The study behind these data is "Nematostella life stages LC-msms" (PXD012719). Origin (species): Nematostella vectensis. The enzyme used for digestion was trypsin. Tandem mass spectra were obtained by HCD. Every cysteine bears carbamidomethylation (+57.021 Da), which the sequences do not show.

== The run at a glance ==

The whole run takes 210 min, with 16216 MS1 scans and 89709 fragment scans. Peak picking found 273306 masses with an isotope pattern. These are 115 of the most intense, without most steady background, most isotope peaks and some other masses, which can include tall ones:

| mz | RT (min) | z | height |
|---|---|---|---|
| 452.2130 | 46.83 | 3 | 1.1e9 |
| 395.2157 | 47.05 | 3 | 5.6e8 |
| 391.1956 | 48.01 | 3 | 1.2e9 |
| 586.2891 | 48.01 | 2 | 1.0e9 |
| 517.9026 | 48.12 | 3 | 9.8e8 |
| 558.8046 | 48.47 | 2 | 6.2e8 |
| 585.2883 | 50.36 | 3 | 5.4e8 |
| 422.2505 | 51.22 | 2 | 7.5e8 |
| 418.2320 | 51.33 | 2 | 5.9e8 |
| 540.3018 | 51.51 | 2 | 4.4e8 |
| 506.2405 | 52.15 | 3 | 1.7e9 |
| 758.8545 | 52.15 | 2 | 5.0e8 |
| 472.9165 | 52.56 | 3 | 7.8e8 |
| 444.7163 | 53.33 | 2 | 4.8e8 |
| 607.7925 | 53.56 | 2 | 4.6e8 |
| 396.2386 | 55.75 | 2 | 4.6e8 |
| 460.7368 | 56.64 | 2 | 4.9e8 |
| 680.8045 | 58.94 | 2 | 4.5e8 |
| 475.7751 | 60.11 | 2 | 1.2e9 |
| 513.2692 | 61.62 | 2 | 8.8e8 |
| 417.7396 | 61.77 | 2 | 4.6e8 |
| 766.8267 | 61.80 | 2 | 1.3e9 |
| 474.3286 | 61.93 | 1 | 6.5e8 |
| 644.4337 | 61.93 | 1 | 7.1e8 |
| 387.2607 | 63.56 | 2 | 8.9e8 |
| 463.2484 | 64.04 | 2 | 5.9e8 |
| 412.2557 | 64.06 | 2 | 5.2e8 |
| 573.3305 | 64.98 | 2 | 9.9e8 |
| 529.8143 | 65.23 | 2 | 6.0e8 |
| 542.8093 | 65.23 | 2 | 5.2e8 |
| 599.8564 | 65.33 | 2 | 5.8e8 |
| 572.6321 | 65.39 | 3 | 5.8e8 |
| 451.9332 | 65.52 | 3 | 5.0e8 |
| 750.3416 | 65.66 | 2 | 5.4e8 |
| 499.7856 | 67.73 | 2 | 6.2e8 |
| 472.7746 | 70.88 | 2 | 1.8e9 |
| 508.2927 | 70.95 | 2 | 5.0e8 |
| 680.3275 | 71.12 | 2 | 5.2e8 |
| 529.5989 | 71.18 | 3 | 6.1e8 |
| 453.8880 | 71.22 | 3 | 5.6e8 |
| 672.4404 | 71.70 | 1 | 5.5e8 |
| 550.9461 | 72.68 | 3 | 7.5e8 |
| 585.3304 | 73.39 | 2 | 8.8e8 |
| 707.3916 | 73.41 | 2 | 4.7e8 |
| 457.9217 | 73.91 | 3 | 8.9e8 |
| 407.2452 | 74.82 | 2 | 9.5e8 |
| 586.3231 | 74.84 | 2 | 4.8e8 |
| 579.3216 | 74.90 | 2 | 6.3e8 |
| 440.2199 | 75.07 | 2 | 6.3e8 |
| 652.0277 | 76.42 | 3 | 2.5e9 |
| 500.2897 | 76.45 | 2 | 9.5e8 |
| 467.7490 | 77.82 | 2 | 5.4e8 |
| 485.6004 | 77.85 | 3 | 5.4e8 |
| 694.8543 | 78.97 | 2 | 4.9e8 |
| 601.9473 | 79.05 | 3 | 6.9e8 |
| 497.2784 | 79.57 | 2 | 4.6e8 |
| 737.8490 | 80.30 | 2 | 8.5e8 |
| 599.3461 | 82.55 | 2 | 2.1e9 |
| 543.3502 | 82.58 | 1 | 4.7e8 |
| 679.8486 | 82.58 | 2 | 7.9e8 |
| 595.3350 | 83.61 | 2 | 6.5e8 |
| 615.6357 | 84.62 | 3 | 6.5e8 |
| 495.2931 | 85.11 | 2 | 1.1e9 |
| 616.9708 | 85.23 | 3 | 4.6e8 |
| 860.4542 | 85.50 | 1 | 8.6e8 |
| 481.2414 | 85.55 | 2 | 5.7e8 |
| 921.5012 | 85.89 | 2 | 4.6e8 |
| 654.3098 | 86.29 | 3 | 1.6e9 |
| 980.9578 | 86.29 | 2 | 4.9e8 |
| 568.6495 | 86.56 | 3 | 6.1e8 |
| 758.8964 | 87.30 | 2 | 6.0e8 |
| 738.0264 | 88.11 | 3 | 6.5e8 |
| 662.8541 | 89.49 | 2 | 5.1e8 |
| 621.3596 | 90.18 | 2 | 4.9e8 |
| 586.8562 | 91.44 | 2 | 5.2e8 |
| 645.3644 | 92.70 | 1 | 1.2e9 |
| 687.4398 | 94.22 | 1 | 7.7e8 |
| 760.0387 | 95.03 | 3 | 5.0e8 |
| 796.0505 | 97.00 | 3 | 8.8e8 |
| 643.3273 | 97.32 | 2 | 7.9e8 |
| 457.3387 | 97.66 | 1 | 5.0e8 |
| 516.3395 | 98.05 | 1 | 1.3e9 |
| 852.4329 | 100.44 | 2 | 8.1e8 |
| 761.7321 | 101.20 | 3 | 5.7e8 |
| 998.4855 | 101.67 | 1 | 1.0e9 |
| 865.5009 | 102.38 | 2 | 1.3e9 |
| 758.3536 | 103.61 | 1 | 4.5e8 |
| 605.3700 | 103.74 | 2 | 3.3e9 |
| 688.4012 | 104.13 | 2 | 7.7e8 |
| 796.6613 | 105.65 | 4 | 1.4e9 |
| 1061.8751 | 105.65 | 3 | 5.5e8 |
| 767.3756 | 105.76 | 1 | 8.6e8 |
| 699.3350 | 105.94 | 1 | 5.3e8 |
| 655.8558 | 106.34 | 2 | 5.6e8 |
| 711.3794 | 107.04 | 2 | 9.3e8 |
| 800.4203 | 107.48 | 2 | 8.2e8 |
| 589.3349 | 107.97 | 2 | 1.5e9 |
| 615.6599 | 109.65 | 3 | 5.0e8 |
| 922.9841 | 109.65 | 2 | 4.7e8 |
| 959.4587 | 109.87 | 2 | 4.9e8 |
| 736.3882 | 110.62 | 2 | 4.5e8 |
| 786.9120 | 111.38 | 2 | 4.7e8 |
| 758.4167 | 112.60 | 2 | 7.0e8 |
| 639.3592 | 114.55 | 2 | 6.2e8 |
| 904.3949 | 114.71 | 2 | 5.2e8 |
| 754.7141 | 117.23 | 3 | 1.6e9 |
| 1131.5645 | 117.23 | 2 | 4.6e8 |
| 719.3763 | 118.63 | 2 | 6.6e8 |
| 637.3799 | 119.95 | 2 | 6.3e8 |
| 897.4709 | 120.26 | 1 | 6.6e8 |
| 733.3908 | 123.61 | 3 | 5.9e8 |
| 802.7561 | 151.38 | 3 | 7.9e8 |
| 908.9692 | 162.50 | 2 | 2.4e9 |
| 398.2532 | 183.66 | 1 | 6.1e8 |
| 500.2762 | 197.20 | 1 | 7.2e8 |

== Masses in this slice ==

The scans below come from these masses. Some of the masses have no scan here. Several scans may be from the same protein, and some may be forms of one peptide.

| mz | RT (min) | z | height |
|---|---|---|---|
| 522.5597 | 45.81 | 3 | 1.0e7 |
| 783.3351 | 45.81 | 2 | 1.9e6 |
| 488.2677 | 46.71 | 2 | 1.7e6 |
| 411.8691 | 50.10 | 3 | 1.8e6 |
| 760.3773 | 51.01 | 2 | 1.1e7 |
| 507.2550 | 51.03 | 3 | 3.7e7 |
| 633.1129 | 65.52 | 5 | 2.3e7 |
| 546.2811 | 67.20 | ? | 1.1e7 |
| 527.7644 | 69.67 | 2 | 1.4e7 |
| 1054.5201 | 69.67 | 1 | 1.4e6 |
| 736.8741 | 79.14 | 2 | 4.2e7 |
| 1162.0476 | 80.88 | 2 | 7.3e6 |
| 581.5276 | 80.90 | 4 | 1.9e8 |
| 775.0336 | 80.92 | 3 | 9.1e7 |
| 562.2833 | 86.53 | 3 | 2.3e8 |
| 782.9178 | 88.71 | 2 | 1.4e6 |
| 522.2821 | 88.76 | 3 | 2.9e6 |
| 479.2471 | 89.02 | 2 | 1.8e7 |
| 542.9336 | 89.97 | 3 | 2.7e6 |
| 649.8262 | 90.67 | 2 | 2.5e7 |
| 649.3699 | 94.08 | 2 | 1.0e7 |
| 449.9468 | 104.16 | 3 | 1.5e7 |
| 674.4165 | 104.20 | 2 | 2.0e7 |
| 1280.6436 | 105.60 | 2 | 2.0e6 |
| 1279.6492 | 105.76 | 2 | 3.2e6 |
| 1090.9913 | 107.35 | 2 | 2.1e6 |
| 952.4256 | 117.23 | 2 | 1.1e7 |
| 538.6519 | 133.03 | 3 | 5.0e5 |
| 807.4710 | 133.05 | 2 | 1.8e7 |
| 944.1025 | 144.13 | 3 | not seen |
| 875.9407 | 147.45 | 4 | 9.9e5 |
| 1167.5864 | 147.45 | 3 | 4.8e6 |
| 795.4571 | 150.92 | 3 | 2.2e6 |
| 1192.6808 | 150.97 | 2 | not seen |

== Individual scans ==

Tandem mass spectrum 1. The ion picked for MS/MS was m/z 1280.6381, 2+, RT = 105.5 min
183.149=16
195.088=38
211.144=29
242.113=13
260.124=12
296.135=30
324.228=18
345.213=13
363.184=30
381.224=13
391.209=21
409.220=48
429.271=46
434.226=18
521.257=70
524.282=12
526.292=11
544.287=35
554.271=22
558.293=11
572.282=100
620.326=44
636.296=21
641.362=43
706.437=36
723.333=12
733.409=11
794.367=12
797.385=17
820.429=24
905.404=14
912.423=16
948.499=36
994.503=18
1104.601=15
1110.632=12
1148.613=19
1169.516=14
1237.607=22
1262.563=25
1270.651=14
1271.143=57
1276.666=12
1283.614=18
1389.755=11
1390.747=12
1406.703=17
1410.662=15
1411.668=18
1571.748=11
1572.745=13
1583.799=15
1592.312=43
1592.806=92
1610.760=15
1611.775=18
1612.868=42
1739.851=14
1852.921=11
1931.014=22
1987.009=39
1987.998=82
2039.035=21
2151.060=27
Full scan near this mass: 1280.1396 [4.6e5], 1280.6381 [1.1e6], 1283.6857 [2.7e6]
Explained peaks: 363.18: y(3) +SEK; 434.23: y(4) +A; 521.26: y(5) +S; 620.33: y(6) +V; 733.41: y(7) +I; 948.50: y(9) +QS; 1148.61: y(11) +TV; 1276.67: y(12) +Q; 1389.76: y(13) +L; 1987.01: y(18); 195.09: b(2) +HG; 296.14: b(3) +T; 409.22: b(4) +I; 572.28: b(5) +Y; 912.42: b(8) +PNE; 1169.52: b(10) +QE; 1410.66: b(12) +LQ; 391.21: b(4)-H2O; 554.27: b(5)-H2O; 797.39: b(14)-NH3²⁺; 381.22: a(4); 544.29: a(5); 1390.75: y(13)+i; 1411.67: b(12)+i; 1988.00: y(18)+i
Peptide: HGTIYPNEQELQTVQSIVSASEK isolated at M+2
Probability: 0.80
Not ruled out: HGTIYPNEQELQ[Deamidated]TVQSIVSASEK isolated at M+1, probability 0.20
Either deamidation, or the instrument picked a heavier isotope.

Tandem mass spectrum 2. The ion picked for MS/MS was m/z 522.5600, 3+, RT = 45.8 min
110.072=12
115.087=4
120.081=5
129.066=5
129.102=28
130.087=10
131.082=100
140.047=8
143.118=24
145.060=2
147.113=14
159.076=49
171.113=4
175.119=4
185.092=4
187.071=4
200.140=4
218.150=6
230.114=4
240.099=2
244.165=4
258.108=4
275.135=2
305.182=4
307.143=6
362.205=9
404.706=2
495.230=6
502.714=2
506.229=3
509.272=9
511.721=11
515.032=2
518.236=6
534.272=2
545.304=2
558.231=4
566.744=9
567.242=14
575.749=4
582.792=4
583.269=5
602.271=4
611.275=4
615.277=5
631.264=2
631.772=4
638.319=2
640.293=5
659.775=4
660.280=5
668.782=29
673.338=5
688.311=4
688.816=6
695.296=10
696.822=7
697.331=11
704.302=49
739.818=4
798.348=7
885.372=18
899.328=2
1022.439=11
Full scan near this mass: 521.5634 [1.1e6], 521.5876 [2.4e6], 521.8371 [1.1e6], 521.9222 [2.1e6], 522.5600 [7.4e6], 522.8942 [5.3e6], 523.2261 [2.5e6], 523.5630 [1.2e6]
Explained peaks: 147.11: y(1) +K; 218.15: y(2) +A; 305.18: y(3) +S; 362.21: y(4) +G; 509.27: y(5) +F; 638.32: y(6) +E; 798.35: y(7) +C; 885.37: y(8) +S; 1022.44: y(9) +H; 511.72: y(9)²⁺; 575.75: y(10)²⁺ +Q; 668.78: y(12)²⁺ +GE; 704.30: y(13)²⁺ +A; 739.82: y(14)²⁺ +A; 159.08: b(2) +SA; 230.11: b(3) +A; 129.10: y(1)-H2O; 130.09: y(1)-NH3; 200.14: y(2)-H2O; 502.71: y(9)-H2O²⁺; 566.74: y(10)-H2O²⁺; 567.24: y(10)-NH3²⁺; 631.26: y(11)-H2O²⁺; 659.78: y(12)-H2O²⁺; 695.30: y(13)-H2O²⁺; 131.08: a(2); 129.07: internal AG; 145.06: internal GS; 187.07: internal GE; 240.10: internal EQ-H2O; 258.11: internal EQ; 110.07: imm(H); 120.08: imm(F); 660.28: y(12)-H2O²⁺+i
Peptide: SAAGEQHSCEFGSAK
Probability: 0.99
Not ruled out: -

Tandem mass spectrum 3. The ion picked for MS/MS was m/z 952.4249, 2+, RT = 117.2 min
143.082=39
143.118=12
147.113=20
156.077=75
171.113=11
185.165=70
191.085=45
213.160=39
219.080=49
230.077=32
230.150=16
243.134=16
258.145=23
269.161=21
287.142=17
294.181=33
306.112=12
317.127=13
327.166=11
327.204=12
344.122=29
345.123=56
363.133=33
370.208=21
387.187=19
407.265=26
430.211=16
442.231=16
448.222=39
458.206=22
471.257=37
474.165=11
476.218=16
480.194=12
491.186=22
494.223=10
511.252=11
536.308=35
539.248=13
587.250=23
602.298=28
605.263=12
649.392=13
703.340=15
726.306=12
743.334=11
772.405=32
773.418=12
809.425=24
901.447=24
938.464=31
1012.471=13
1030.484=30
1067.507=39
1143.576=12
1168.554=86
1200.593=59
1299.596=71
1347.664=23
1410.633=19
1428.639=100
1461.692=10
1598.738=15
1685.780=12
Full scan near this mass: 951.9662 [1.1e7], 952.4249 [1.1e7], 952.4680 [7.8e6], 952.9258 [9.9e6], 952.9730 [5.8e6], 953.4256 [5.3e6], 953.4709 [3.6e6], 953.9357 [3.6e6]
Explained peaks: 147.11: y(1) +K; 294.18: y(2) +F; 407.27: y(3) +L; 536.31: y(4) +E; 649.39: y(5) +I; 809.43: y(6) +C; 938.46: y(7) +E; 1067.51: y(8) +E; 1168.55: y(9) +T; 1299.60: y(10) +M; 1428.64: y(11) +E; 1598.74: y(13) +GI; 1685.78: y(14) +S; 219.08: b(2) +SM; 306.11: b(3) +S; 363.13: b(4) +G; 476.22: b(5) +I; 605.26: b(6) +E; 1410.63: y(11)-H2O; 345.12: b(4)-H2O; 458.21: b(5)-H2O; 587.25: b(6)-H2O; 191.09: a(2); 448.22: a(5); 143.12: internal GI-CO; 171.11: internal GI; 243.13: internal IE; 258.15: internal SGI; 387.19: internal SGIE
Peptide: SMSGIEMTEECIELFK
Probability: 0.99
Not ruled out: -

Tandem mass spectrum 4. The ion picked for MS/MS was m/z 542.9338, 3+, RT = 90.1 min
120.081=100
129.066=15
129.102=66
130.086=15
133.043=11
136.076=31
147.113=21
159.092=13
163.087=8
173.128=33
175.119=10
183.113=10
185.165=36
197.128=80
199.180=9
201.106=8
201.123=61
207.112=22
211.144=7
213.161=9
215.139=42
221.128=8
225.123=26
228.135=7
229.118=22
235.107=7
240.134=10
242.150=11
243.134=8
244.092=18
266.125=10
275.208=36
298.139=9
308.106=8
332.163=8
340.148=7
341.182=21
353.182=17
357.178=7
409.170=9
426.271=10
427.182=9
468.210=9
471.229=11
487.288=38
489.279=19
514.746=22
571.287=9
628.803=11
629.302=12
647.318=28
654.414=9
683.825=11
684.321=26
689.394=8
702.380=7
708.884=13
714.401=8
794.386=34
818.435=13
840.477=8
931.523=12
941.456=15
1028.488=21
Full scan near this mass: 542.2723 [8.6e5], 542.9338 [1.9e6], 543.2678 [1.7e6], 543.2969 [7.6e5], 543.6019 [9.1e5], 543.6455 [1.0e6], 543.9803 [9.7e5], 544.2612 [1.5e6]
Explained peaks: 147.11: y(1) +K; 275.21: y(2) +K; 487.29: y(4) +PD; 647.32: y(5) +C; 794.39: y(6) +F; 941.46: y(7) +F; 471.23: y(7)²⁺; 1028.49: y(8) +S; 514.75: y(8)²⁺; 571.29: y(9)²⁺ +L; 628.80: y(10)²⁺ +D; 243.13: b(2) +EL; 129.10: y(1)-H2O; 130.09: y(1)-NH3; 629.30: y(5)-H2O; 683.83: y(11)-H2O²⁺; 684.32: y(11)-NH3²⁺; 225.12: b(2)-H2O; 353.18: b(3)-H2O; 468.21: b(4)-H2O; 215.14: a(2); 173.13: internal LS-CO; 183.11: internal LS-H2O; 201.12: internal LS; 207.11: internal SF-CO; 229.12: internal DL; 235.11: internal SF; 242.15: internal LQ; 244.09: internal QD; 308.11: internal FC; 341.18: internal PDK; 357.18: internal LQD; 120.08: imm(F); 133.04: imm(C(cam))
Peptide: ELQDLSFFCPDKK
Probability: 0.99
Not ruled out: -

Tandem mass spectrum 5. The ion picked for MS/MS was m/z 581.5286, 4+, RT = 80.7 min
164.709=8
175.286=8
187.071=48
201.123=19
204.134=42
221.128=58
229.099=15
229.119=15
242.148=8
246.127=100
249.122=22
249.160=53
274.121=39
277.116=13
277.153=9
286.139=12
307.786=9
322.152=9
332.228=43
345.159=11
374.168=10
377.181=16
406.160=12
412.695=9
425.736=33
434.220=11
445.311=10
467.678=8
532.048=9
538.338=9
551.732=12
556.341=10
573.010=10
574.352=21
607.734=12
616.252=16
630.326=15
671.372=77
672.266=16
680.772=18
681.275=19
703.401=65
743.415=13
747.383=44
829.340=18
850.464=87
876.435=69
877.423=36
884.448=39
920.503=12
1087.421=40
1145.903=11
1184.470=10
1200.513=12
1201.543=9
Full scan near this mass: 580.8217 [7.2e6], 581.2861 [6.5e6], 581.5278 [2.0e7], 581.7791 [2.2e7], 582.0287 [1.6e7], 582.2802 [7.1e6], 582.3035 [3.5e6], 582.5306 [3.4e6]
Explained peaks: 204.13: y(2) +GK; 332.23: y(3) +K; 445.31: y(4) +L; 574.35: y(5) +E; 703.40: y(6) +E; 850.46: y(7) +F; 425.74: y(7)²⁺; 274.12: b(2) +CL; 345.16: b(3) +A; 551.73: b(9)²⁺; 616.25: b(10)²⁺ +E; 680.77: b(11)²⁺ +E; 556.34: y(5)-H2O; 607.73: b(10)-NH3²⁺; 672.27: b(11)-NH3²⁺; 246.13: a(2); 406.16: internal FEE; 681.28: b(11)²⁺+i
Peptide: CLANNREEDEEIFEELKGK
Probability: 0.99
Not ruled out: -

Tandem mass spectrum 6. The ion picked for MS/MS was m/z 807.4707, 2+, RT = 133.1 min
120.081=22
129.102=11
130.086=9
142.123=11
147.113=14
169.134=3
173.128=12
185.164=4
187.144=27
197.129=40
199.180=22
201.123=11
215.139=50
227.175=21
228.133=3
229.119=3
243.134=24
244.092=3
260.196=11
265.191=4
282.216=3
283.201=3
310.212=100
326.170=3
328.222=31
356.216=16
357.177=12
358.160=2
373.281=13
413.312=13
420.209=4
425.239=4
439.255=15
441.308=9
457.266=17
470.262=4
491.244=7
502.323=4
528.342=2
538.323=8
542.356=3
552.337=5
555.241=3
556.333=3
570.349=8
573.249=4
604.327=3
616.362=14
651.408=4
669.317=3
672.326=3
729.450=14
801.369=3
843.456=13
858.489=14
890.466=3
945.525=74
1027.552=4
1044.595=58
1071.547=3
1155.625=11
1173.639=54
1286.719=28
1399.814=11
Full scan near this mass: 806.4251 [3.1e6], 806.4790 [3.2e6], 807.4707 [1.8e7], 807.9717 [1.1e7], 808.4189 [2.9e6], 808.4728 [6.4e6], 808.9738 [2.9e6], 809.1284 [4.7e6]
Explained peaks: 147.11: y(1) +K; 260.20: y(2) +L; 373.28: y(3) +L; 502.32: y(4) +E; 616.36: y(5) +N; 729.45: y(6) +L; 858.49: y(7) +E; 945.53: y(8) +S; 1044.60: y(9) +V; 1173.64: y(10) +E; 1286.72: y(11) +L; 1399.81: y(12) +L; 215.14: b(2) +LT; 328.22: b(3) +L; 441.31: b(4) +L; 570.35: b(5) +E; 129.10: y(1)-H2O; 130.09: y(1)-NH3; 1155.63: y(10)-H2O; 197.13: b(2)-H2O; 310.21: b(3)-H2O; 552.34: b(5)-H2O; 651.41: b(6)-H2O; 187.14: a(2); 413.31: a(4); 542.36: a(5); 199.18: internal LL-CO; 201.12: internal EV-CO; 227.18: internal LL; 228.13: internal LN; 229.12: internal EV; 243.13: internal LE; 244.09: internal NE; 356.22: internal LLE; 357.18: internal ELN; 457.27: internal TLLE; 470.26: internal LNEL
Peptide: LTLLEVSELNELLK
Probability: 0.99
Not ruled out: -

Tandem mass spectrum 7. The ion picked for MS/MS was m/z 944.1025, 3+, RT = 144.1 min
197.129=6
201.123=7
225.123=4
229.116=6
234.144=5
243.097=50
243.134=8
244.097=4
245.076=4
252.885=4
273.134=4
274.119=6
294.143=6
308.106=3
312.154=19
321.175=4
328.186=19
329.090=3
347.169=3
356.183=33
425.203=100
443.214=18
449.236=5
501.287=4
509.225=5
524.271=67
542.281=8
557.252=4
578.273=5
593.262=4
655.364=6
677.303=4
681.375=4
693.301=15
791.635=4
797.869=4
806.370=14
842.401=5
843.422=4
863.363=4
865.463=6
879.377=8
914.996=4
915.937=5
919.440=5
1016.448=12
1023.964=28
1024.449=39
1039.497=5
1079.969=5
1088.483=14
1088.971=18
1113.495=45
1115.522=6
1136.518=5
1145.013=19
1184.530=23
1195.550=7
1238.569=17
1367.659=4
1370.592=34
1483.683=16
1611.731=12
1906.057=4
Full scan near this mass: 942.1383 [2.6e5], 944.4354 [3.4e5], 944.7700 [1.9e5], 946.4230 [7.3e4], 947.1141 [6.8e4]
Explained peaks: 234.14: y(2) +SK; 321.18: y(3) +S; 449.24: y(4) +Q; 225.12: y(4)²⁺; 578.27: y(5) +E; 693.30: y(6) +D; 879.38: y(7) +W; 1016.45: y(8) +H; 1113.50: y(9) +P; 557.25: y(9)²⁺; 1184.53: y(10) +A; 1370.59: y(12) +GE; 1483.68: y(13) +L; 1611.73: y(14) +Q; 806.37: y(14)²⁺; 1023.96: y(18)²⁺; 1088.48: y(19)²⁺ +E; 1145.01: y(20)²⁺ +L; 243.10: b(2) +[Acetyl]-AE; 356.18: b(3) +I; 443.21: b(4) +S; 542.28: b(5) +V; 655.36: b(6) +L; 797.87: y(14)-NH3²⁺; 1079.97: y(19)-NH3²⁺; 1136.52: y(20)-NH3²⁺; 425.20: b(4)-H2O; 524.27: b(5)-H2O; 328.19: a(3); 201.12: internal IS; 243.13: internal EI; 245.08: internal DE; 308.11: internal CF; 347.17: internal FAQ
Peptide: [Acetyl]-AEISVLEGCFAQLGEAPHWDEQSSK
Probability: 0.99
Not ruled out: -

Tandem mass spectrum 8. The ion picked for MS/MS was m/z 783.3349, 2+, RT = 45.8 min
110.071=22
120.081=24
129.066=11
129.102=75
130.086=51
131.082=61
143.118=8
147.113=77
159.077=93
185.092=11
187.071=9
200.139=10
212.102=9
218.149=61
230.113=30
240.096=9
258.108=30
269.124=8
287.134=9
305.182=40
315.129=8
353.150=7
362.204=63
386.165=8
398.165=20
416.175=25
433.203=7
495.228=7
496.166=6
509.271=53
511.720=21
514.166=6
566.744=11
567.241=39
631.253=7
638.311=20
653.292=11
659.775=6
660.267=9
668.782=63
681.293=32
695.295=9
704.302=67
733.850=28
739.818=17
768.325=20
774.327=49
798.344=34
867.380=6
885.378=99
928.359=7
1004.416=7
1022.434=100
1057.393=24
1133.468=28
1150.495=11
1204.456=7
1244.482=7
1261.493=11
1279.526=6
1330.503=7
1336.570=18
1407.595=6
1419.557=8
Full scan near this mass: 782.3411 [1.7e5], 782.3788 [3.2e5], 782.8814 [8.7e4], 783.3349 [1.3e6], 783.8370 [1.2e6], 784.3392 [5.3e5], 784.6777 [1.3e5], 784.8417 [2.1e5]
Same neutral mass as scan 2, in a different charge state and at about the same time. Recurring here: scan 2's y(6), y(7), y(8), y(9), y(9)²⁺, y(12)²⁺, y(13)²⁺ and y(14)²⁺.
Explained peaks: 147.11: y(1) +K; 218.15: y(2) +A; 305.18: y(3) +S; 362.20: y(4) +G; 509.27: y(5) +F; 638.31: y(6) +E; 798.34: y(7) +C; 885.38: y(8) +S; 1022.43: y(9) +H; 511.72: y(9)²⁺; 1150.50: y(10) +Q; 1279.53: y(11) +E; 668.78: y(12)²⁺ +G; 1407.60: y(13) +A; 704.30: y(13)²⁺; 739.82: y(14)²⁺ +A; 159.08: b(2) +SA; 230.11: b(3) +A; 287.13: b(4) +G; 416.18: b(5) +E; 681.29: b(7) +QH; 768.33: b(8) +S; 928.36: b(9) +C; 1057.39: b(10) +E; 1204.46: b(11) +F; 1261.49: b(12) +G; 631.25: b(12)²⁺; 1419.56: b(14) +SA; 129.10: y(1)-H2O; 130.09: y(1)-NH3; 200.14: y(2)-H2O; 1004.42: y(9)-H2O; 1133.47: y(10)-NH3; 566.74: y(10)-H2O²⁺; 567.24: y(10)-NH3²⁺; 659.78: y(12)-H2O²⁺; 660.27: y(12)-NH3²⁺; 695.30: y(13)-H2O²⁺; 212.10: b(3)-H2O; 269.12: b(4)-H2O; 398.17: b(5)-H2O; 1330.50: b(13)-H2O; 131.08: a(2); 774.33: precursor-H2O²⁺; 129.07: internal AG; 187.07: internal GE; 240.10: internal EQ-H2O; 258.11: internal EQ; 315.13: internal GEQ; 386.17: internal AGEQ; 110.07: imm(H); 120.08: imm(F)
Peptide: SAAGEQHSCEFGSAK
Probability: 0.99
Not ruled out: -

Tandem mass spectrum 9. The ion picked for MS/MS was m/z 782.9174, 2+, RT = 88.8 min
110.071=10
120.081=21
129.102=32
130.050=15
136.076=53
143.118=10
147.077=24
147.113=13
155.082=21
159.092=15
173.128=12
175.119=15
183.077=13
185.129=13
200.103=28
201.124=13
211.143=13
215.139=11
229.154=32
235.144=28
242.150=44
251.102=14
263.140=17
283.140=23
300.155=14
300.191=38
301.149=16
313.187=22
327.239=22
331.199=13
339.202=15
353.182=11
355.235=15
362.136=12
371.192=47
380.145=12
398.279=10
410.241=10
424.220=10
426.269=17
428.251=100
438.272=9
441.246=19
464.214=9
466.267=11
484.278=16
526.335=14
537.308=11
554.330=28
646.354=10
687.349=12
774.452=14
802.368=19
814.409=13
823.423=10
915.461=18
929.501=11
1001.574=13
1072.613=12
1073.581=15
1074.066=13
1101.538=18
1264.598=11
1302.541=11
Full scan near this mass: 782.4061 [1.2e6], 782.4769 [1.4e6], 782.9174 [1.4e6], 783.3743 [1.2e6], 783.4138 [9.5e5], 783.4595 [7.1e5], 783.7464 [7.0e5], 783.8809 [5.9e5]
Explained peaks: 175.12: y(1) +R; 646.35: y(6); 774.45: y(7) +K; 1001.57: y(9) +NL; 1072.61: y(10) +A; 380.15: b(3) +DYT; 362.14: b(3)-H2O; 687.35: b(13)-NH3²⁺; 251.10: a(2); 136.08: imm(Y)
Peptide: DYTLANLKDVTVGR
Probability: 0.90
Not ruled out: -

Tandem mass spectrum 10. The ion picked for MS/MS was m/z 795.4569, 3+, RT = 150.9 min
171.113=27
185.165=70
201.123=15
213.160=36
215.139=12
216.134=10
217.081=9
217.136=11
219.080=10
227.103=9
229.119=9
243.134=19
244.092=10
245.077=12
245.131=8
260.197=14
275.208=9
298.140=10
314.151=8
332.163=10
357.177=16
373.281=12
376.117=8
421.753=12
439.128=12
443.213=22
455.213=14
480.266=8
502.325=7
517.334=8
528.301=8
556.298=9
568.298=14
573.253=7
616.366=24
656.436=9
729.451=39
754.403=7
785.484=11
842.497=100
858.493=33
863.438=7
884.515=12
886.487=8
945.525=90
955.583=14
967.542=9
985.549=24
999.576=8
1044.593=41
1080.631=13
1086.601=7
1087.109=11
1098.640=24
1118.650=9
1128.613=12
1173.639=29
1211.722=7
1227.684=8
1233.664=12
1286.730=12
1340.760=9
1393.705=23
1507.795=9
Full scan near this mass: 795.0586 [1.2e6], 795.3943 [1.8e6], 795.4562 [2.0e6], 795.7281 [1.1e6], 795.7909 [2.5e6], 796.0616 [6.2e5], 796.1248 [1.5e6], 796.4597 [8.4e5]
Against scan 6, the neutral mass is about 770.42 Da heavier. Shared peaks include that scan's y(4), y(5), y(6), y(7), y(8), y(9), y(10) and y(11). Shifted by that mass: that scan's b(2) to 985.55 (b(9) here), b(3) to 1098.64 (b(10) here), b(4) to 1211.72 (b(11) here), b(5) to 1340.76 (b(12) here).
Explained peaks: 260.20: y(2) +LK; 373.28: y(3) +L; 502.33: y(4) +E; 616.37: y(5) +N; 729.45: y(6) +L; 858.49: y(7) +E; 945.53: y(8) +S; 1044.59: y(9) +V; 1173.64: y(10) +E; 1286.73: y(11) +L; 1086.60: y(19)²⁺; 213.16: b(2) +IV; 443.21: b(4) +DD; 556.30: b(5) +I; 884.52: b(8) +SKL; 985.55: b(9) +T; 1098.64: b(10) +L; 1211.72: b(11) +L; 1340.76: b(12) +E; 754.40: b(7)-NH3; 967.54: b(9)-H2O; 1080.63: b(10)-H2O; 185.17: a(2); 528.30: a(5); 201.12: internal IS; 215.14: internal LT; 216.13: internal SK; 217.08: internal SE; 229.12: internal DI; 243.13: internal LE; 244.09: internal NE; 357.18: internal ELN; 1087.11: y(19)²⁺+i
Peptide: IVDDISKLTLLEVSELNELLK
Probability: 0.99
Not ruled out: -
Probably co-isolated: GIEDMLSMICDYIPEVEIKK, charge 3, m/z 795.06; its peaks: 171.11: b(2); 275.21: y(2); 517.33: y(4); 842.50: y(7); 955.58: y(8); 1118.65: y(9); 1233.66: y(10); 1393.71: y(11)

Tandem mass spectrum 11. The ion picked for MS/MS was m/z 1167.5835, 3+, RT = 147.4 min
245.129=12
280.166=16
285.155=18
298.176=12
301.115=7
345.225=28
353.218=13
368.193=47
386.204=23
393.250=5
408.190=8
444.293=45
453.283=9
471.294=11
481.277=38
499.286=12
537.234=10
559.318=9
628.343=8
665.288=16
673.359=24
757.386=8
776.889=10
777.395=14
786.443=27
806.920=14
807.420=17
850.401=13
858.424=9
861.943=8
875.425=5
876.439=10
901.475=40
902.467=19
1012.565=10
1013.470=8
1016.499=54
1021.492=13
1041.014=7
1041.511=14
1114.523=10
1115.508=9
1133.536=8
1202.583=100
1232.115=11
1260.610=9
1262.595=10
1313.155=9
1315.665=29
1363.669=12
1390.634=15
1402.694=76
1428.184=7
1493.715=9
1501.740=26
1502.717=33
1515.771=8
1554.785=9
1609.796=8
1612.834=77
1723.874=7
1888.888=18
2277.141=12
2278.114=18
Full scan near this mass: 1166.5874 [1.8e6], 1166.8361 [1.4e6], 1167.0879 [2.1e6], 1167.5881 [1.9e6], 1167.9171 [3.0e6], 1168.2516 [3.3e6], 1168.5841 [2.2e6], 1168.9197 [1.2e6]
Explained peaks: 345.23: y(3) +GLR; 444.29: y(4) +V; 559.32: y(5) +D; 280.17: y(5)²⁺; 673.36: y(6) +N; 786.44: y(7) +I; 901.48: y(8) +D; 1016.50: y(9) +D; 1202.58: y(10) +W; 1315.67: y(11) +L; 1402.69: y(12) +S; 1515.77: y(13) +I; 1612.83: y(14) +P; 806.92: y(14)²⁺; 2277.14: y(19); 1313.16: y(22)²⁺ +YGK; 1363.67: y(23)²⁺ +T; 1428.18: y(24)²⁺ +E; 1501.74: y(25)²⁺ +F; 285.16: b(3) +GVQ; 386.20: b(4) +T; 499.29: b(5) +I; 876.44: b(8) +FET; 1888.89: b(16); 1723.87: y(15)-NH3; 861.94: y(15)-H2O²⁺; 368.19: b(4)-H2O; 481.28: b(5)-H2O; 628.34: b(6)-H2O; 757.39: b(7)-H2O; 858.42: b(8)-H2O; 1021.49: b(9)-H2O; 1041.01: b(18)-H2O²⁺; 1041.51: b(18)-NH3²⁺; 471.29: a(5); 245.13: internal PF; 298.18: internal PIS; 408.19: internal PFY; 537.23: internal PFYE; 665.29: internal PFYEQ; 807.42: y(14)²⁺+i
Peptide: GVQTIFETYGKPFYEQPISLWDDINDVGLR
Probability: 0.99
Not ruled out: -

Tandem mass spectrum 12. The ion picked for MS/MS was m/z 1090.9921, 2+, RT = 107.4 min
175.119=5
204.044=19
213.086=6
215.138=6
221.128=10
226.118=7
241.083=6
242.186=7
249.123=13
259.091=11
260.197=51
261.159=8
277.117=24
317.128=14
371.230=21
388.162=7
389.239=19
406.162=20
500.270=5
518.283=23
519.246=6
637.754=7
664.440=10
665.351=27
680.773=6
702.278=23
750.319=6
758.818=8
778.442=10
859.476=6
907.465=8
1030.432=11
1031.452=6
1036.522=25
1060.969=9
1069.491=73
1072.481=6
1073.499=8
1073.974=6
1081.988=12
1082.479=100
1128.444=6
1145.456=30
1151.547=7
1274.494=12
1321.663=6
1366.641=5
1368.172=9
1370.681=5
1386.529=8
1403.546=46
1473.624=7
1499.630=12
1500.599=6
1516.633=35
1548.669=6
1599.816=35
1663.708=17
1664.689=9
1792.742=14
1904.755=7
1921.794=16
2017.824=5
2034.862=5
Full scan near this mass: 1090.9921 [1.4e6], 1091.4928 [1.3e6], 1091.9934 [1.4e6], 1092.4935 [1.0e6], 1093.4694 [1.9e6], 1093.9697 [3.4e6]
Explained peaks: 260.20: y(2) +LK; 389.24: y(3) +E; 518.28: y(4) +E; 665.35: y(5) +F; 778.44: y(6) +I; 907.47: y(7) +E; 1036.52: y(8) +E; 1151.55: y(9) +D; 204.04: b(1) +[Carbamyl]-C; 317.13: b(2) +L; 388.16: b(3) +A; 1030.43: b(8); 1145.46: b(9) +D; 1274.49: b(10) +E; 637.75: b(10)²⁺; 1403.55: b(11) +E; 702.28: b(11)²⁺; 1516.63: b(12) +I; 758.82: b(12)²⁺; 1663.71: b(13) +F; 1792.74: b(14) +E; 1921.79: b(15) +E; 2034.86: b(16) +L; 242.19: y(2)-H2O; 371.23: y(3)-H2O; 500.27: y(4)-H2O; 1128.44: b(9)-NH3; 1386.53: b(11)-NH3; 1499.63: b(12)-NH3; 750.32: b(12)-NH3²⁺; 1904.76: b(15)-NH3; 2017.82: b(16)-NH3; 1081.99: precursor-H2O²⁺; 1082.48: precursor-NH3²⁺; 241.08: internal EE-H2O; 249.12: internal FE-CO; 259.09: internal EE; 261.16: internal IF; 277.12: internal FE; 406.16: internal FEE; 519.25: internal EEIF
Peptide: [Carbamyl]-CLANNREEDEEIFEELK
Probability: 0.90
Not ruled out: -

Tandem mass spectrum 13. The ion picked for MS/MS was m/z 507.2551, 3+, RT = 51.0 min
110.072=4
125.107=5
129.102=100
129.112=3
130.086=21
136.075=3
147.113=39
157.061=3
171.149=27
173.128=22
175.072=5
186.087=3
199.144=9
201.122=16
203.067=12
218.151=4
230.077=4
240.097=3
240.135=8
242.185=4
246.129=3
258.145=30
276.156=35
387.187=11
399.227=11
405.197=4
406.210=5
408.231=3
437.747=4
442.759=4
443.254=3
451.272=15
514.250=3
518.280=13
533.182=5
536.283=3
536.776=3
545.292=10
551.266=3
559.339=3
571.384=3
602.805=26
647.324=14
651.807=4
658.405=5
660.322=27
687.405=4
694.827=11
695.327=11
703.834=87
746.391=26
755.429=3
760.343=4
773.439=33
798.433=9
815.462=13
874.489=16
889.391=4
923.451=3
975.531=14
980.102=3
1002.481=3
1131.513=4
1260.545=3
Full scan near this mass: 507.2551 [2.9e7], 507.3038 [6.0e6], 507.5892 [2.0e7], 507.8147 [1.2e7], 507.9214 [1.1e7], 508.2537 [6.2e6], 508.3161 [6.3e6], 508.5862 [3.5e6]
Explained peaks: 147.11: y(1) +K; 276.16: y(2) +E; 405.20: y(3) +E; 518.28: y(4) +L; 647.32: y(5) +E; 746.39: y(6) +V; 874.49: y(7) +K; 437.75: y(7)²⁺; 975.53: y(8) +T; 545.29: y(9)²⁺ +N; 602.81: y(10)²⁺ +D; 660.32: y(11)²⁺ +D; 703.83: y(12)²⁺ +S; 201.12: b(2) +LS; 1002.48: b(9); 129.10: y(1)-H2O; 130.09: y(1)-NH3; 258.15: y(2)-H2O; 387.19: y(3)-H2O; 536.28: y(9)-H2O²⁺; 536.78: y(9)-NH3²⁺; 651.81: y(11)-NH3²⁺; 694.83: y(12)-H2O²⁺; 695.33: y(12)-NH3²⁺; 173.13: a(2); 175.07: internal SD-CO; 203.07: internal SD; 230.08: internal DN
Peptide: LSDDNTKVELEEK
Probability: 0.99
Not ruled out: -

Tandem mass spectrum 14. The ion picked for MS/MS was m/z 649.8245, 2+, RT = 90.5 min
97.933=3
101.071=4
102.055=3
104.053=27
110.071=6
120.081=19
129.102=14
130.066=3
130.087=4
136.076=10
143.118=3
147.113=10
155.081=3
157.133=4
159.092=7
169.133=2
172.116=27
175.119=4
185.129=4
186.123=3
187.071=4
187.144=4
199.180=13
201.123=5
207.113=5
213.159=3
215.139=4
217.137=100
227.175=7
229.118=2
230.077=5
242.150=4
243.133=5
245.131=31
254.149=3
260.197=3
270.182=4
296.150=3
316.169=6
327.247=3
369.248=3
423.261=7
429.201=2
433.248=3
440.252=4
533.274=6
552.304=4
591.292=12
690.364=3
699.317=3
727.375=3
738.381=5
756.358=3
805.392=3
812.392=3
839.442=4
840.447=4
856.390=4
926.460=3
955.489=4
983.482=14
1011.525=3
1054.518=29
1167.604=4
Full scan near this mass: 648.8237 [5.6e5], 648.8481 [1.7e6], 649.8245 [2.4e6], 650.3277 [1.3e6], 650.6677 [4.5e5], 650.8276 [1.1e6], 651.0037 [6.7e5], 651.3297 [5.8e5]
Explained peaks: 147.11: y(1) +K; 260.20: y(2) +L; 423.26: y(3) +Y; 552.30: y(4) +E; 738.38: y(5) +W; 926.46: y(7) +ST; 983.48: y(8) +G; 1054.52: y(9) +A; 1167.60: y(10) +L; 245.13: b(2) +ML; 316.17: b(3) +A; 129.10: y(1)-H2O; 130.09: y(1)-NH3; 217.14: a(2); 157.13: internal LA-CO; 185.13: internal LA; 242.15: internal LAG; 102.06: imm(E); 104.05: imm(M); 136.08: imm(Y); 159.09: imm(W)
Peptide: MLAGSTWEYLK
Probability: 0.99
Not ruled out: -

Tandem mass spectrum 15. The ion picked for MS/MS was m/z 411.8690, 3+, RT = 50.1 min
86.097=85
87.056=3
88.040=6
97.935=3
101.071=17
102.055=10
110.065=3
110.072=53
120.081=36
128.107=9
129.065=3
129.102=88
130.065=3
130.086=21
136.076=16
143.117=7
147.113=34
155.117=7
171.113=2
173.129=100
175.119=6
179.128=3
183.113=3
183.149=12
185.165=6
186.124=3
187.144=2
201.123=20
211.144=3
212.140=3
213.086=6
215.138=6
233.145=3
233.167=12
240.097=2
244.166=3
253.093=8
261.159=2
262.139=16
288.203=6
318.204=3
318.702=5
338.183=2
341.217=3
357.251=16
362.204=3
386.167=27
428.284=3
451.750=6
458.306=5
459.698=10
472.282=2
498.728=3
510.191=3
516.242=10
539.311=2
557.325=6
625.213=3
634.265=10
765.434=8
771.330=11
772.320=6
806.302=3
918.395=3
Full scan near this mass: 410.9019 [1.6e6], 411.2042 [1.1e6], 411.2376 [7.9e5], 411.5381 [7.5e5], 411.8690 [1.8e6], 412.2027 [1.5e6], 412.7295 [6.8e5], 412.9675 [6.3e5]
Explained peaks: 147.11: y(1) +K; 357.25: y(3) +PI; 179.13: y(3)²⁺; 428.28: y(4) +A; 557.33: y(5) +E; 806.30: b(6); 129.10: y(1)-H2O; 130.09: y(1)-NH3; 539.31: y(5)-H2O; 86.10: imm(L/I); 88.04: imm(D); 102.06: imm(E)
Peptide: KWCSDEAPIK
Probability: 0.60
Not ruled out: -

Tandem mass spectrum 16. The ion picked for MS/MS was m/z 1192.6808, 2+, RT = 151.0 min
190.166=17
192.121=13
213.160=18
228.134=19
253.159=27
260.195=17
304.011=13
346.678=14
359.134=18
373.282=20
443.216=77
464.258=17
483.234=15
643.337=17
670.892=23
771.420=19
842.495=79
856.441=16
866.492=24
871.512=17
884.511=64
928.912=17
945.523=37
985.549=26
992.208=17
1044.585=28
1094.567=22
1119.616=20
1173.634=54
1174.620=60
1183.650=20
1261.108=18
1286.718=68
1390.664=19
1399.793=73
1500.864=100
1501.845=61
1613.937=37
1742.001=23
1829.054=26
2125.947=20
Same neutral mass as scan 10, in a different charge state and at about the same time. The peaks in common include scan 10's b(8), b(9), y(2), y(3), y(8), y(9), y(10) and y(11).
Explained peaks: 260.20: y(2) +LK; 373.28: y(3) +L; 945.52: y(8); 1044.59: y(9) +V; 1173.63: y(10) +E; 1286.72: y(11) +L; 1399.79: y(12) +L; 1500.86: y(13) +T; 1613.94: y(14) +L; 1742.00: y(15) +K; 871.51: y(15)²⁺; 1829.05: y(16) +S; 213.16: b(2) +IV; 443.22: b(4) +DD; 643.34: b(6) +IS; 771.42: b(7) +K; 884.51: b(8) +L; 985.55: b(9) +T; 670.89: b(12)²⁺ +LLE; 1119.62: b(20)²⁺; 866.49: b(8)-H2O; 228.13: internal LN
Peptide: IVDDISKLTLLEVSELNELLK
Probability: 0.99
Not ruled out: -

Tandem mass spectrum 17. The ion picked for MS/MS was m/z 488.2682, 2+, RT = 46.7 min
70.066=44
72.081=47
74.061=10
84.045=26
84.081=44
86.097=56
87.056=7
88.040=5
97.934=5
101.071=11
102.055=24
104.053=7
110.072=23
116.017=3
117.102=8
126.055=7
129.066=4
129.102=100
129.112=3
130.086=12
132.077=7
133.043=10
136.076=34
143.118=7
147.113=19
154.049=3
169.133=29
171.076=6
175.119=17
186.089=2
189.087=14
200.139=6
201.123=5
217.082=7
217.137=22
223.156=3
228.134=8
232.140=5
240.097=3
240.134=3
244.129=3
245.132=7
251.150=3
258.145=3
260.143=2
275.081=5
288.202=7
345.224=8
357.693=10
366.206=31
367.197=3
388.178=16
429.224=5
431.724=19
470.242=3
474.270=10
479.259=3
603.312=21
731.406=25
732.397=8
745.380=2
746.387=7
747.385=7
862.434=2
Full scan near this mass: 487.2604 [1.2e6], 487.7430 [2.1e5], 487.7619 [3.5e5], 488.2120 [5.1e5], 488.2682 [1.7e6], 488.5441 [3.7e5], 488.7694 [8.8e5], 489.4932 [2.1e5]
Explained peaks: 175.12: y(1) +R; 288.20: y(2) +I; 345.22: y(3) +G; 474.27: y(4) +E; 603.31: y(5) +E; 731.41: y(6) +K; 366.21: y(6)²⁺; 431.72: y(7)²⁺ +M; 245.13: b(2) +LM; 357.69: y(6)-NH3²⁺; 217.14: a(2); 479.26: precursor-H2O²⁺; 84.05: imm(E-H2O); 84.08: imm(K-NH3); 86.10: imm(L/I); 102.06: imm(E); 104.05: imm(M); 129.11: imm(R)
Peptide: LMKEEGIR
Probability: 0.99
Not ruled out: -

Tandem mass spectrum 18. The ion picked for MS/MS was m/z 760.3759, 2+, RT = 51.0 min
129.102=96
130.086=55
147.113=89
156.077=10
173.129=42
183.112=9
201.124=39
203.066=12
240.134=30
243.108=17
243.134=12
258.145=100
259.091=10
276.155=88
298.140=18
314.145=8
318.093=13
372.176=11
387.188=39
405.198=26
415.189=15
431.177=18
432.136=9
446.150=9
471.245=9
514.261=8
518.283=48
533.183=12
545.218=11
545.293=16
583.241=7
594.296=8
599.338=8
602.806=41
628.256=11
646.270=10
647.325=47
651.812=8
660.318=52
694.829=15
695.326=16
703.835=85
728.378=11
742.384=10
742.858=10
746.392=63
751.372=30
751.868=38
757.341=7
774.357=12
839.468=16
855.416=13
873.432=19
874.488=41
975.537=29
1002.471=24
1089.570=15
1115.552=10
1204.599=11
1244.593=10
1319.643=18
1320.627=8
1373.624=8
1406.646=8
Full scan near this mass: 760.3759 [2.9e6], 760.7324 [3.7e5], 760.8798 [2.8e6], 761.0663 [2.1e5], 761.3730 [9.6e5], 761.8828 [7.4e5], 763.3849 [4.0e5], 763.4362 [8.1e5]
Same neutral mass as scan 13, in a different charge state and at about the same time. The peaks in common include scan 13's y(5), y(6), y(7), y(8), y(9)²⁺, y(10)²⁺, y(11)²⁺ and y(12)²⁺.
Explained peaks: 147.11: y(1) +K; 276.16: y(2) +E; 405.20: y(3) +E; 518.28: y(4) +L; 647.33: y(5) +E; 746.39: y(6) +V; 874.49: y(7) +K; 975.54: y(8) +T; 1089.57: y(9) +N; 545.29: y(9)²⁺; 1204.60: y(10) +D; 602.81: y(10)²⁺; 1319.64: y(11) +D; 660.32: y(11)²⁺; 1406.65: y(12) +S; 703.84: y(12)²⁺; 201.12: b(2) +LS; 431.18: b(4) +DD; 545.22: b(5) +N; 646.27: b(6) +T; 774.36: b(7) +K; 873.43: b(8) +V; 1002.47: b(9) +E; 1115.55: b(10) +L; 1244.59: b(11) +E; 129.10: y(1)-H2O; 130.09: y(1)-NH3; 258.15: y(2)-H2O; 387.19: y(3)-H2O; 728.38: y(6)-H2O; 594.30: y(10)-NH3²⁺; 651.81: y(11)-NH3²⁺; 694.83: y(12)-H2O²⁺; 695.33: y(12)-NH3²⁺; 183.11: b(2)-H2O; 298.14: b(3)-H2O; 628.26: b(6)-H2O; 757.34: b(7)-NH3; 855.42: b(8)-H2O; 173.13: a(2); 751.37: precursor-H2O²⁺; 751.87: precursor-NH3²⁺; 203.07: internal SD; 243.13: internal EL; 259.09: internal EE; 318.09: internal SDD; 372.18: internal ELE; 432.14: internal SDDN; 446.15: internal DDNT; 471.25: internal VELE
Peptide: LSDDNTKVELEEK
Probability: 0.99
Not ruled out: -

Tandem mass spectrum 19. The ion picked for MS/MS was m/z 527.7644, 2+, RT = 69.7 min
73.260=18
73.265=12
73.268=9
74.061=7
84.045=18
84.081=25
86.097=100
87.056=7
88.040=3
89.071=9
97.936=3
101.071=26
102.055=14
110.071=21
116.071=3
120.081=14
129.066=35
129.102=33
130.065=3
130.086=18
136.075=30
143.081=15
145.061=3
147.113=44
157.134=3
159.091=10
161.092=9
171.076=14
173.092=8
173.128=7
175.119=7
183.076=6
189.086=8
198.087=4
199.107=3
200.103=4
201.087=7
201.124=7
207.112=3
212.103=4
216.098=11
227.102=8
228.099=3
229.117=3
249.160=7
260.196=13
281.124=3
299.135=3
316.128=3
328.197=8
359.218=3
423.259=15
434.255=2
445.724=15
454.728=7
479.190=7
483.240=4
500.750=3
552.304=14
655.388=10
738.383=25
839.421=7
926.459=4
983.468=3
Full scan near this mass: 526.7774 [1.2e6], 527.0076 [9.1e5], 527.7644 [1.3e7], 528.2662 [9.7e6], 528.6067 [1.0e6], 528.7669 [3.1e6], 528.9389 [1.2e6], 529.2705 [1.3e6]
Compared with scan 14, the neutral mass is about 244.12 Da lighter. Recurring here: that scan's y(1), y(2), y(3), y(4), y(5), y(7) and y(8).
Explained peaks: 147.11: y(1) +K; 260.20: y(2) +L; 423.26: y(3) +Y; 552.30: y(4) +E; 738.38: y(5) +W; 839.42: y(6) +T; 926.46: y(7) +S; 983.47: y(8) +G; 129.07: b(2) +AG; 216.10: b(3) +S; 129.10: y(1)-H2O; 130.09: y(1)-NH3; 454.73: y(7)-H2O²⁺; 483.24: y(8)-H2O²⁺; 198.09: b(3)-H2O; 299.14: b(4)-H2O; 101.07: a(2); 145.06: internal GS; 161.09: internal ST-CO; 171.08: internal ST-H2O; 189.09: internal ST; 316.13: internal WE; 479.19: internal WEY; 74.06: imm(T); 84.05: imm(E-H2O); 84.08: imm(K-NH3); 86.10: imm(L/I); 102.06: imm(E); 136.08: imm(Y); 159.09: imm(W)
Peptide: AGSTWEYLK
Probability: 0.99
Not ruled out: -

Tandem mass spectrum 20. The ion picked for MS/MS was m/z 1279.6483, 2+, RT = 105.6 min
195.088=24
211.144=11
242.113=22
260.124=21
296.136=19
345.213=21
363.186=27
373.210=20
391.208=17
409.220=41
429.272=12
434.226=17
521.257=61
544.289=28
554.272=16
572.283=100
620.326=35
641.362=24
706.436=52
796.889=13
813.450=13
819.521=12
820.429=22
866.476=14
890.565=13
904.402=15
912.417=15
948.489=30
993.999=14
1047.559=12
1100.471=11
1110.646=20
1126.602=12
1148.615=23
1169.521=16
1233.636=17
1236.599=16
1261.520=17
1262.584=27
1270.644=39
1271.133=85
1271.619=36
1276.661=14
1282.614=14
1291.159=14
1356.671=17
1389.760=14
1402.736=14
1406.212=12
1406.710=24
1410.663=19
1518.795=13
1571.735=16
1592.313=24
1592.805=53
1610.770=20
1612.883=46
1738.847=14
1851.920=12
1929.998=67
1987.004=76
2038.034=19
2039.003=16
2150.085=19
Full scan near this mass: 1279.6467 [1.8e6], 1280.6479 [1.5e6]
Explained peaks: 363.19: y(3) +SEK; 434.23: y(4) +A; 521.26: y(5) +S; 620.33: y(6) +V; 820.43: y(8) +SI; 948.49: y(9) +Q; 1047.56: y(10) +V; 1148.62: y(11) +T; 1276.66: y(12) +Q; 1389.76: y(13) +L; 1518.80: y(14) +E; 1987.00: y(18); 994.00: y(18)²⁺; 2150.09: y(19) +Y; 195.09: b(2) +HG; 296.14: b(3) +T; 409.22: b(4) +I; 572.28: b(5) +Y; 912.42: b(8) +PNE; 1169.52: b(10) +QE; 1282.61: b(11) +L; 1410.66: b(12) +Q; 1610.77: b(14) +TV; 1738.85: b(15) +Q; 2038.03: b(18) +SIV; 391.21: b(4)-H2O; 554.27: b(5)-H2O; 796.89: b(14)-H2O²⁺; 544.29: a(5); 1270.64: precursor-H2O²⁺; 1271.13: precursor-NH3²⁺
Peptide: HGTIYPNEQELQTVQSIVSASEK
Probability: 0.90
Not ruled out: -

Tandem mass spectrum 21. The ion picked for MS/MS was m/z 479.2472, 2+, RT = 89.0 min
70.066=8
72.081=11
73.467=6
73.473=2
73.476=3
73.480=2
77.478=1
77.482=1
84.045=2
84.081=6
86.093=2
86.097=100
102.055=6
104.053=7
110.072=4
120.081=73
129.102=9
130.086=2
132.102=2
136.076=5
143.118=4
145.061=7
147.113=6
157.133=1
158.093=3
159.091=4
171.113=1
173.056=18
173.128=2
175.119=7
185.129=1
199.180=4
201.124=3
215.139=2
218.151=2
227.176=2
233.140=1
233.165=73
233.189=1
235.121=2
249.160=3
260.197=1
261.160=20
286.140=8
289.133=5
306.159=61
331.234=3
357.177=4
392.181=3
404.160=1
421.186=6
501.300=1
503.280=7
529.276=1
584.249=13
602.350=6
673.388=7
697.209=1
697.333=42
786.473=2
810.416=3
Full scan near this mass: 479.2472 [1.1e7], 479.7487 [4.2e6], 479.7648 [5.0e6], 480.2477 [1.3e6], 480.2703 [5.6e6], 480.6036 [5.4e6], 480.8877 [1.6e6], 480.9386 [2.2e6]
Explained peaks: 175.12: y(1) +R; 306.16: y(2) +M; 421.19: y(3) +D; 584.25: y(4) +Y; 697.33: y(5) +L; 810.42: y(6) +I; 261.16: b(2) +FI; 158.09: y(1)-NH3; 289.13: y(2)-NH3; 404.16: y(3)-NH3; 233.17: a(2); 199.18: internal IL-CO; 227.18: internal IL; 392.18: internal LYD; 86.10: imm(L/I); 104.05: imm(M); 120.08: imm(F); 136.08: imm(Y)
Peptide: FILYDMR
Probability: 0.99
Not ruled out: -

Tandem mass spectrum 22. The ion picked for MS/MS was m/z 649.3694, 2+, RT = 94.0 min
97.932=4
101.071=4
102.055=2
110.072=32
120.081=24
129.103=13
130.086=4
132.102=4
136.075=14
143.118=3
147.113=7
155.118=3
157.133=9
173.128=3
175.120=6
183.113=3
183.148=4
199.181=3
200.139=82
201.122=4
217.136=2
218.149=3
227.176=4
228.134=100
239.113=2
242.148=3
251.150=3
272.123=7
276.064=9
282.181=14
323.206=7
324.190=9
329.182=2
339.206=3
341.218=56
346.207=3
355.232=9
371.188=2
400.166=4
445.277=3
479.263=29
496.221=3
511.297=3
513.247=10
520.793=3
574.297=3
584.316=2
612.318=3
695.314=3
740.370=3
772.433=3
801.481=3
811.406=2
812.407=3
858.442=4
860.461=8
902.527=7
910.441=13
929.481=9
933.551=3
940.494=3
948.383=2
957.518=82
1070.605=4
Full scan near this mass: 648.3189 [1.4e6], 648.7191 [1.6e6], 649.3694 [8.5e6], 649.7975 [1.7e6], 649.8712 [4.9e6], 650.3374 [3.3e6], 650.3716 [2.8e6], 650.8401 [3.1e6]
Explained peaks: 147.11: y(1) +K; 218.15: y(2) +A; 346.21: y(3) +Q; 445.28: y(4) +V; 860.46: y(8); 957.52: y(9) +P; 479.26: y(9)²⁺; 1070.61: y(10) +I; 228.13: b(2) +NL; 341.22: b(3) +I; 740.37: b(7); 129.10: y(1)-H2O; 130.09: y(1)-NH3; 201.12: y(2)-NH3; 329.18: y(3)-NH3; 940.49: y(9)-NH3; 323.21: b(3)-H2O; 324.19: b(3)-NH3; 200.14: a(2); 199.18: internal LI-CO; 227.18: internal LI; 400.17: internal PGMN; 513.25: internal PGMNL; 612.32: internal PGMNLV; 101.07: imm(Q)
Peptide: NLIPGMNLVQAK
Probability: 0.99
Not ruled out: -

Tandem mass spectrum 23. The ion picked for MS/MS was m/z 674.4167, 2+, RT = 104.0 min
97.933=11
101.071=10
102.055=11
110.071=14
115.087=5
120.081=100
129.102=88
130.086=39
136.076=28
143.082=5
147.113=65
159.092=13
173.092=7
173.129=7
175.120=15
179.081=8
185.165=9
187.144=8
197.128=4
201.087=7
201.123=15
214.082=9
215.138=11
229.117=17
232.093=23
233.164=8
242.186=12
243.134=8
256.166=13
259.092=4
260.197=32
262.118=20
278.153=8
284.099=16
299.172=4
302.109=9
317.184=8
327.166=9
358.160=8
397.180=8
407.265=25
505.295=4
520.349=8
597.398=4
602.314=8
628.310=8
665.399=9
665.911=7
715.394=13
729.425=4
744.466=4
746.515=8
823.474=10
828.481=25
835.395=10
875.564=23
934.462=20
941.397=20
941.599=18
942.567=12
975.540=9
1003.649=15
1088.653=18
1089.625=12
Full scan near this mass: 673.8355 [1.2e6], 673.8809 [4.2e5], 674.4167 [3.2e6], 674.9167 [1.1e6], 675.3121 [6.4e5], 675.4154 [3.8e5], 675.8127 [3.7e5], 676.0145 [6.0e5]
Explained peaks: 147.11: y(1) +K; 260.20: y(2) +I; 407.27: y(3) +F; 520.35: y(4) +I; 746.52: y(6) +IL; 875.56: y(7) +E; 1003.65: y(8) +K; 232.09: b(3) +SGS; 602.31: b(6) +LKE; 715.39: b(7) +I; 828.48: b(8) +L; 129.10: y(1)-H2O; 130.09: y(1)-NH3; 242.19: y(2)-H2O; 214.08: b(3)-H2O; 327.17: b(4)-H2O; 173.13: internal SL-CO; 201.12: internal SL; 215.14: internal EI-CO; 243.13: internal EI; 102.06: imm(E); 120.08: imm(F)
Peptide: SGSLKEILIFIK
Probability: 0.99
Not ruled out: -

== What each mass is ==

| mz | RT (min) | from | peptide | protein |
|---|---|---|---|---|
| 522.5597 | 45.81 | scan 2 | SAAGEQHSCEFGSAK | Phosphate carrier protein, mitochondrial (A7SWV8) |
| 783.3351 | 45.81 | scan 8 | SAAGEQHSCEFGSAK | Phosphate carrier protein, mitochondrial (A7SWV8) |
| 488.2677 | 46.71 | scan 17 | LMKEEGIR | Phosphate carrier protein, mitochondrial (A7SWV8) |
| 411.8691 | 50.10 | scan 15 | KWCSDEAPIK (uncertain) | ADF-H domain-containing protein (A7RYS8), if the peptide is right |
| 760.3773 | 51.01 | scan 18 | LSDDNTKVELEEK | ADF-H domain-containing protein (A7RYS8) |
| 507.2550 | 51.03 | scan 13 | LSDDNTKVELEEK | ADF-H domain-containing protein (A7RYS8) |
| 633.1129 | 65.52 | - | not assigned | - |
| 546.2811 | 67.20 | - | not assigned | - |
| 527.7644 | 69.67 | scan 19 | AGSTWEYLK | ADF-H domain-containing protein (A7RYS8) |
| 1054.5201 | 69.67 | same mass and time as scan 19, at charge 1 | AGSTWEYLK | ADF-H domain-containing protein (A7RYS8) |
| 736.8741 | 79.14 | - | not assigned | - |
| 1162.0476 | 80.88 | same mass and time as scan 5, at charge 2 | CLANNREEDEEIFEELKGK | ADF-H domain-containing protein (A7RYS8) |
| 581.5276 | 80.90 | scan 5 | CLANNREEDEEIFEELKGK | ADF-H domain-containing protein (A7RYS8) |
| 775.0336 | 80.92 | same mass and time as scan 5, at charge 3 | CLANNREEDEEIFEELKGK | ADF-H domain-containing protein (A7RYS8) |
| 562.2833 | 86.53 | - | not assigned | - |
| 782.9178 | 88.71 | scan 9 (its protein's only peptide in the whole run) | DYTLANLKDVTVGR | Protein XRP2 (A7SJ71) (rests on one peptide) |
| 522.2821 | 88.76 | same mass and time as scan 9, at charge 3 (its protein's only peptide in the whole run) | DYTLANLKDVTVGR | Protein XRP2 (A7SJ71) (rests on one peptide) |
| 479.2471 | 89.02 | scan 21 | FILYDMR | ADF-H domain-containing protein (A7RYS8) |
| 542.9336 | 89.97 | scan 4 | ELQDLSFFCPDKK | PAT complex subunit CCDC47 (A7RYA4) |
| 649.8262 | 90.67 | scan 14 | MLAGSTWEYLK | ADF-H domain-containing protein (A7RYS8) |
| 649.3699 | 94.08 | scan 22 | NLIPGMNLVQAK | Large ribosomal subunit protein bL12m (A7SMP9) |
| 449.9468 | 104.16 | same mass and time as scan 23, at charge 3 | SGSLKEILIFIK | ADF-H domain-containing protein (A7RYS8) |
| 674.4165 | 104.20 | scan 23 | SGSLKEILIFIK | ADF-H domain-containing protein (A7RYS8) |
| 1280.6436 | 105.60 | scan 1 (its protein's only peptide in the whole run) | HGTIYPNEQELQTVQSIVSASEK isolated at M+2 (uncertain) | DZF domain-containing protein (A7S2H5) (rests on one peptide) |
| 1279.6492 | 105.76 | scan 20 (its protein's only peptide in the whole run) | HGTIYPNEQELQTVQSIVSASEK | DZF domain-containing protein (A7S2H5) (rests on one peptide) |
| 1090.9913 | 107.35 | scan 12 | [Carbamyl]-CLANNREEDEEIFEELK | ADF-H domain-containing protein (A7RYS8) |
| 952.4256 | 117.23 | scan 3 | SMSGIEMTEECIELFK | ADF-H domain-containing protein (A7RYS8) |
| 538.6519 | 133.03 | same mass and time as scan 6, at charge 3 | LTLLEVSELNELLK | Large ribosomal subunit protein bL12m (A7SMP9) |
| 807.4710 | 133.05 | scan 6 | LTLLEVSELNELLK | Large ribosomal subunit protein bL12m (A7SMP9) |
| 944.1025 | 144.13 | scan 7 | [Acetyl]-AEISVLEGCFAQLGEAPHWDEQSSK | Regucalcin (A7RY47) |
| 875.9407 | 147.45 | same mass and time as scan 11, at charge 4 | GVQTIFETYGKPFYEQPISLWDDINDVGLR | Dehydrogenase/reductase SDR family member 1 (A7SP30) |
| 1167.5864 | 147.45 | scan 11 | GVQTIFETYGKPFYEQPISLWDDINDVGLR | Dehydrogenase/reductase SDR family member 1 (A7SP30) |
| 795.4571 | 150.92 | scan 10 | IVDDISKLTLLEVSELNELLK | Large ribosomal subunit protein bL12m (A7SMP9) |
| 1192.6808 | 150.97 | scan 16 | IVDDISKLTLLEVSELNELLK | Large ribosomal subunit protein bL12m (A7SMP9) |

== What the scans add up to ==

- Scans 2, 8 and 17: 2 peptides of Phosphate carrier protein, mitochondrial (NEMVEDRAFT_v1g194342, A7SWV8). These scans cover residues 39-53 and 197-204 of its 355 residues.
- Scans 3, 5, 12, 13, 14, 18, 19, 21 and 23: 8 peptides of ADF-H domain-containing protein (NEMVEDRAFT_v1g236760, A7RYS8). These scans cover residues 4-19, 40-52, 57-75, 83-89, 94-105 and 117-127 of its 156 residues. Scan 15 may belong here too.
- Scans 6, 10, 16 and 22: 3 peptides of Large ribosomal subunit protein bL12m (NEMVEDRAFT_v1g123898, A7SMP9). These scans cover residues 23-43 and 102-113 of its 150 residues.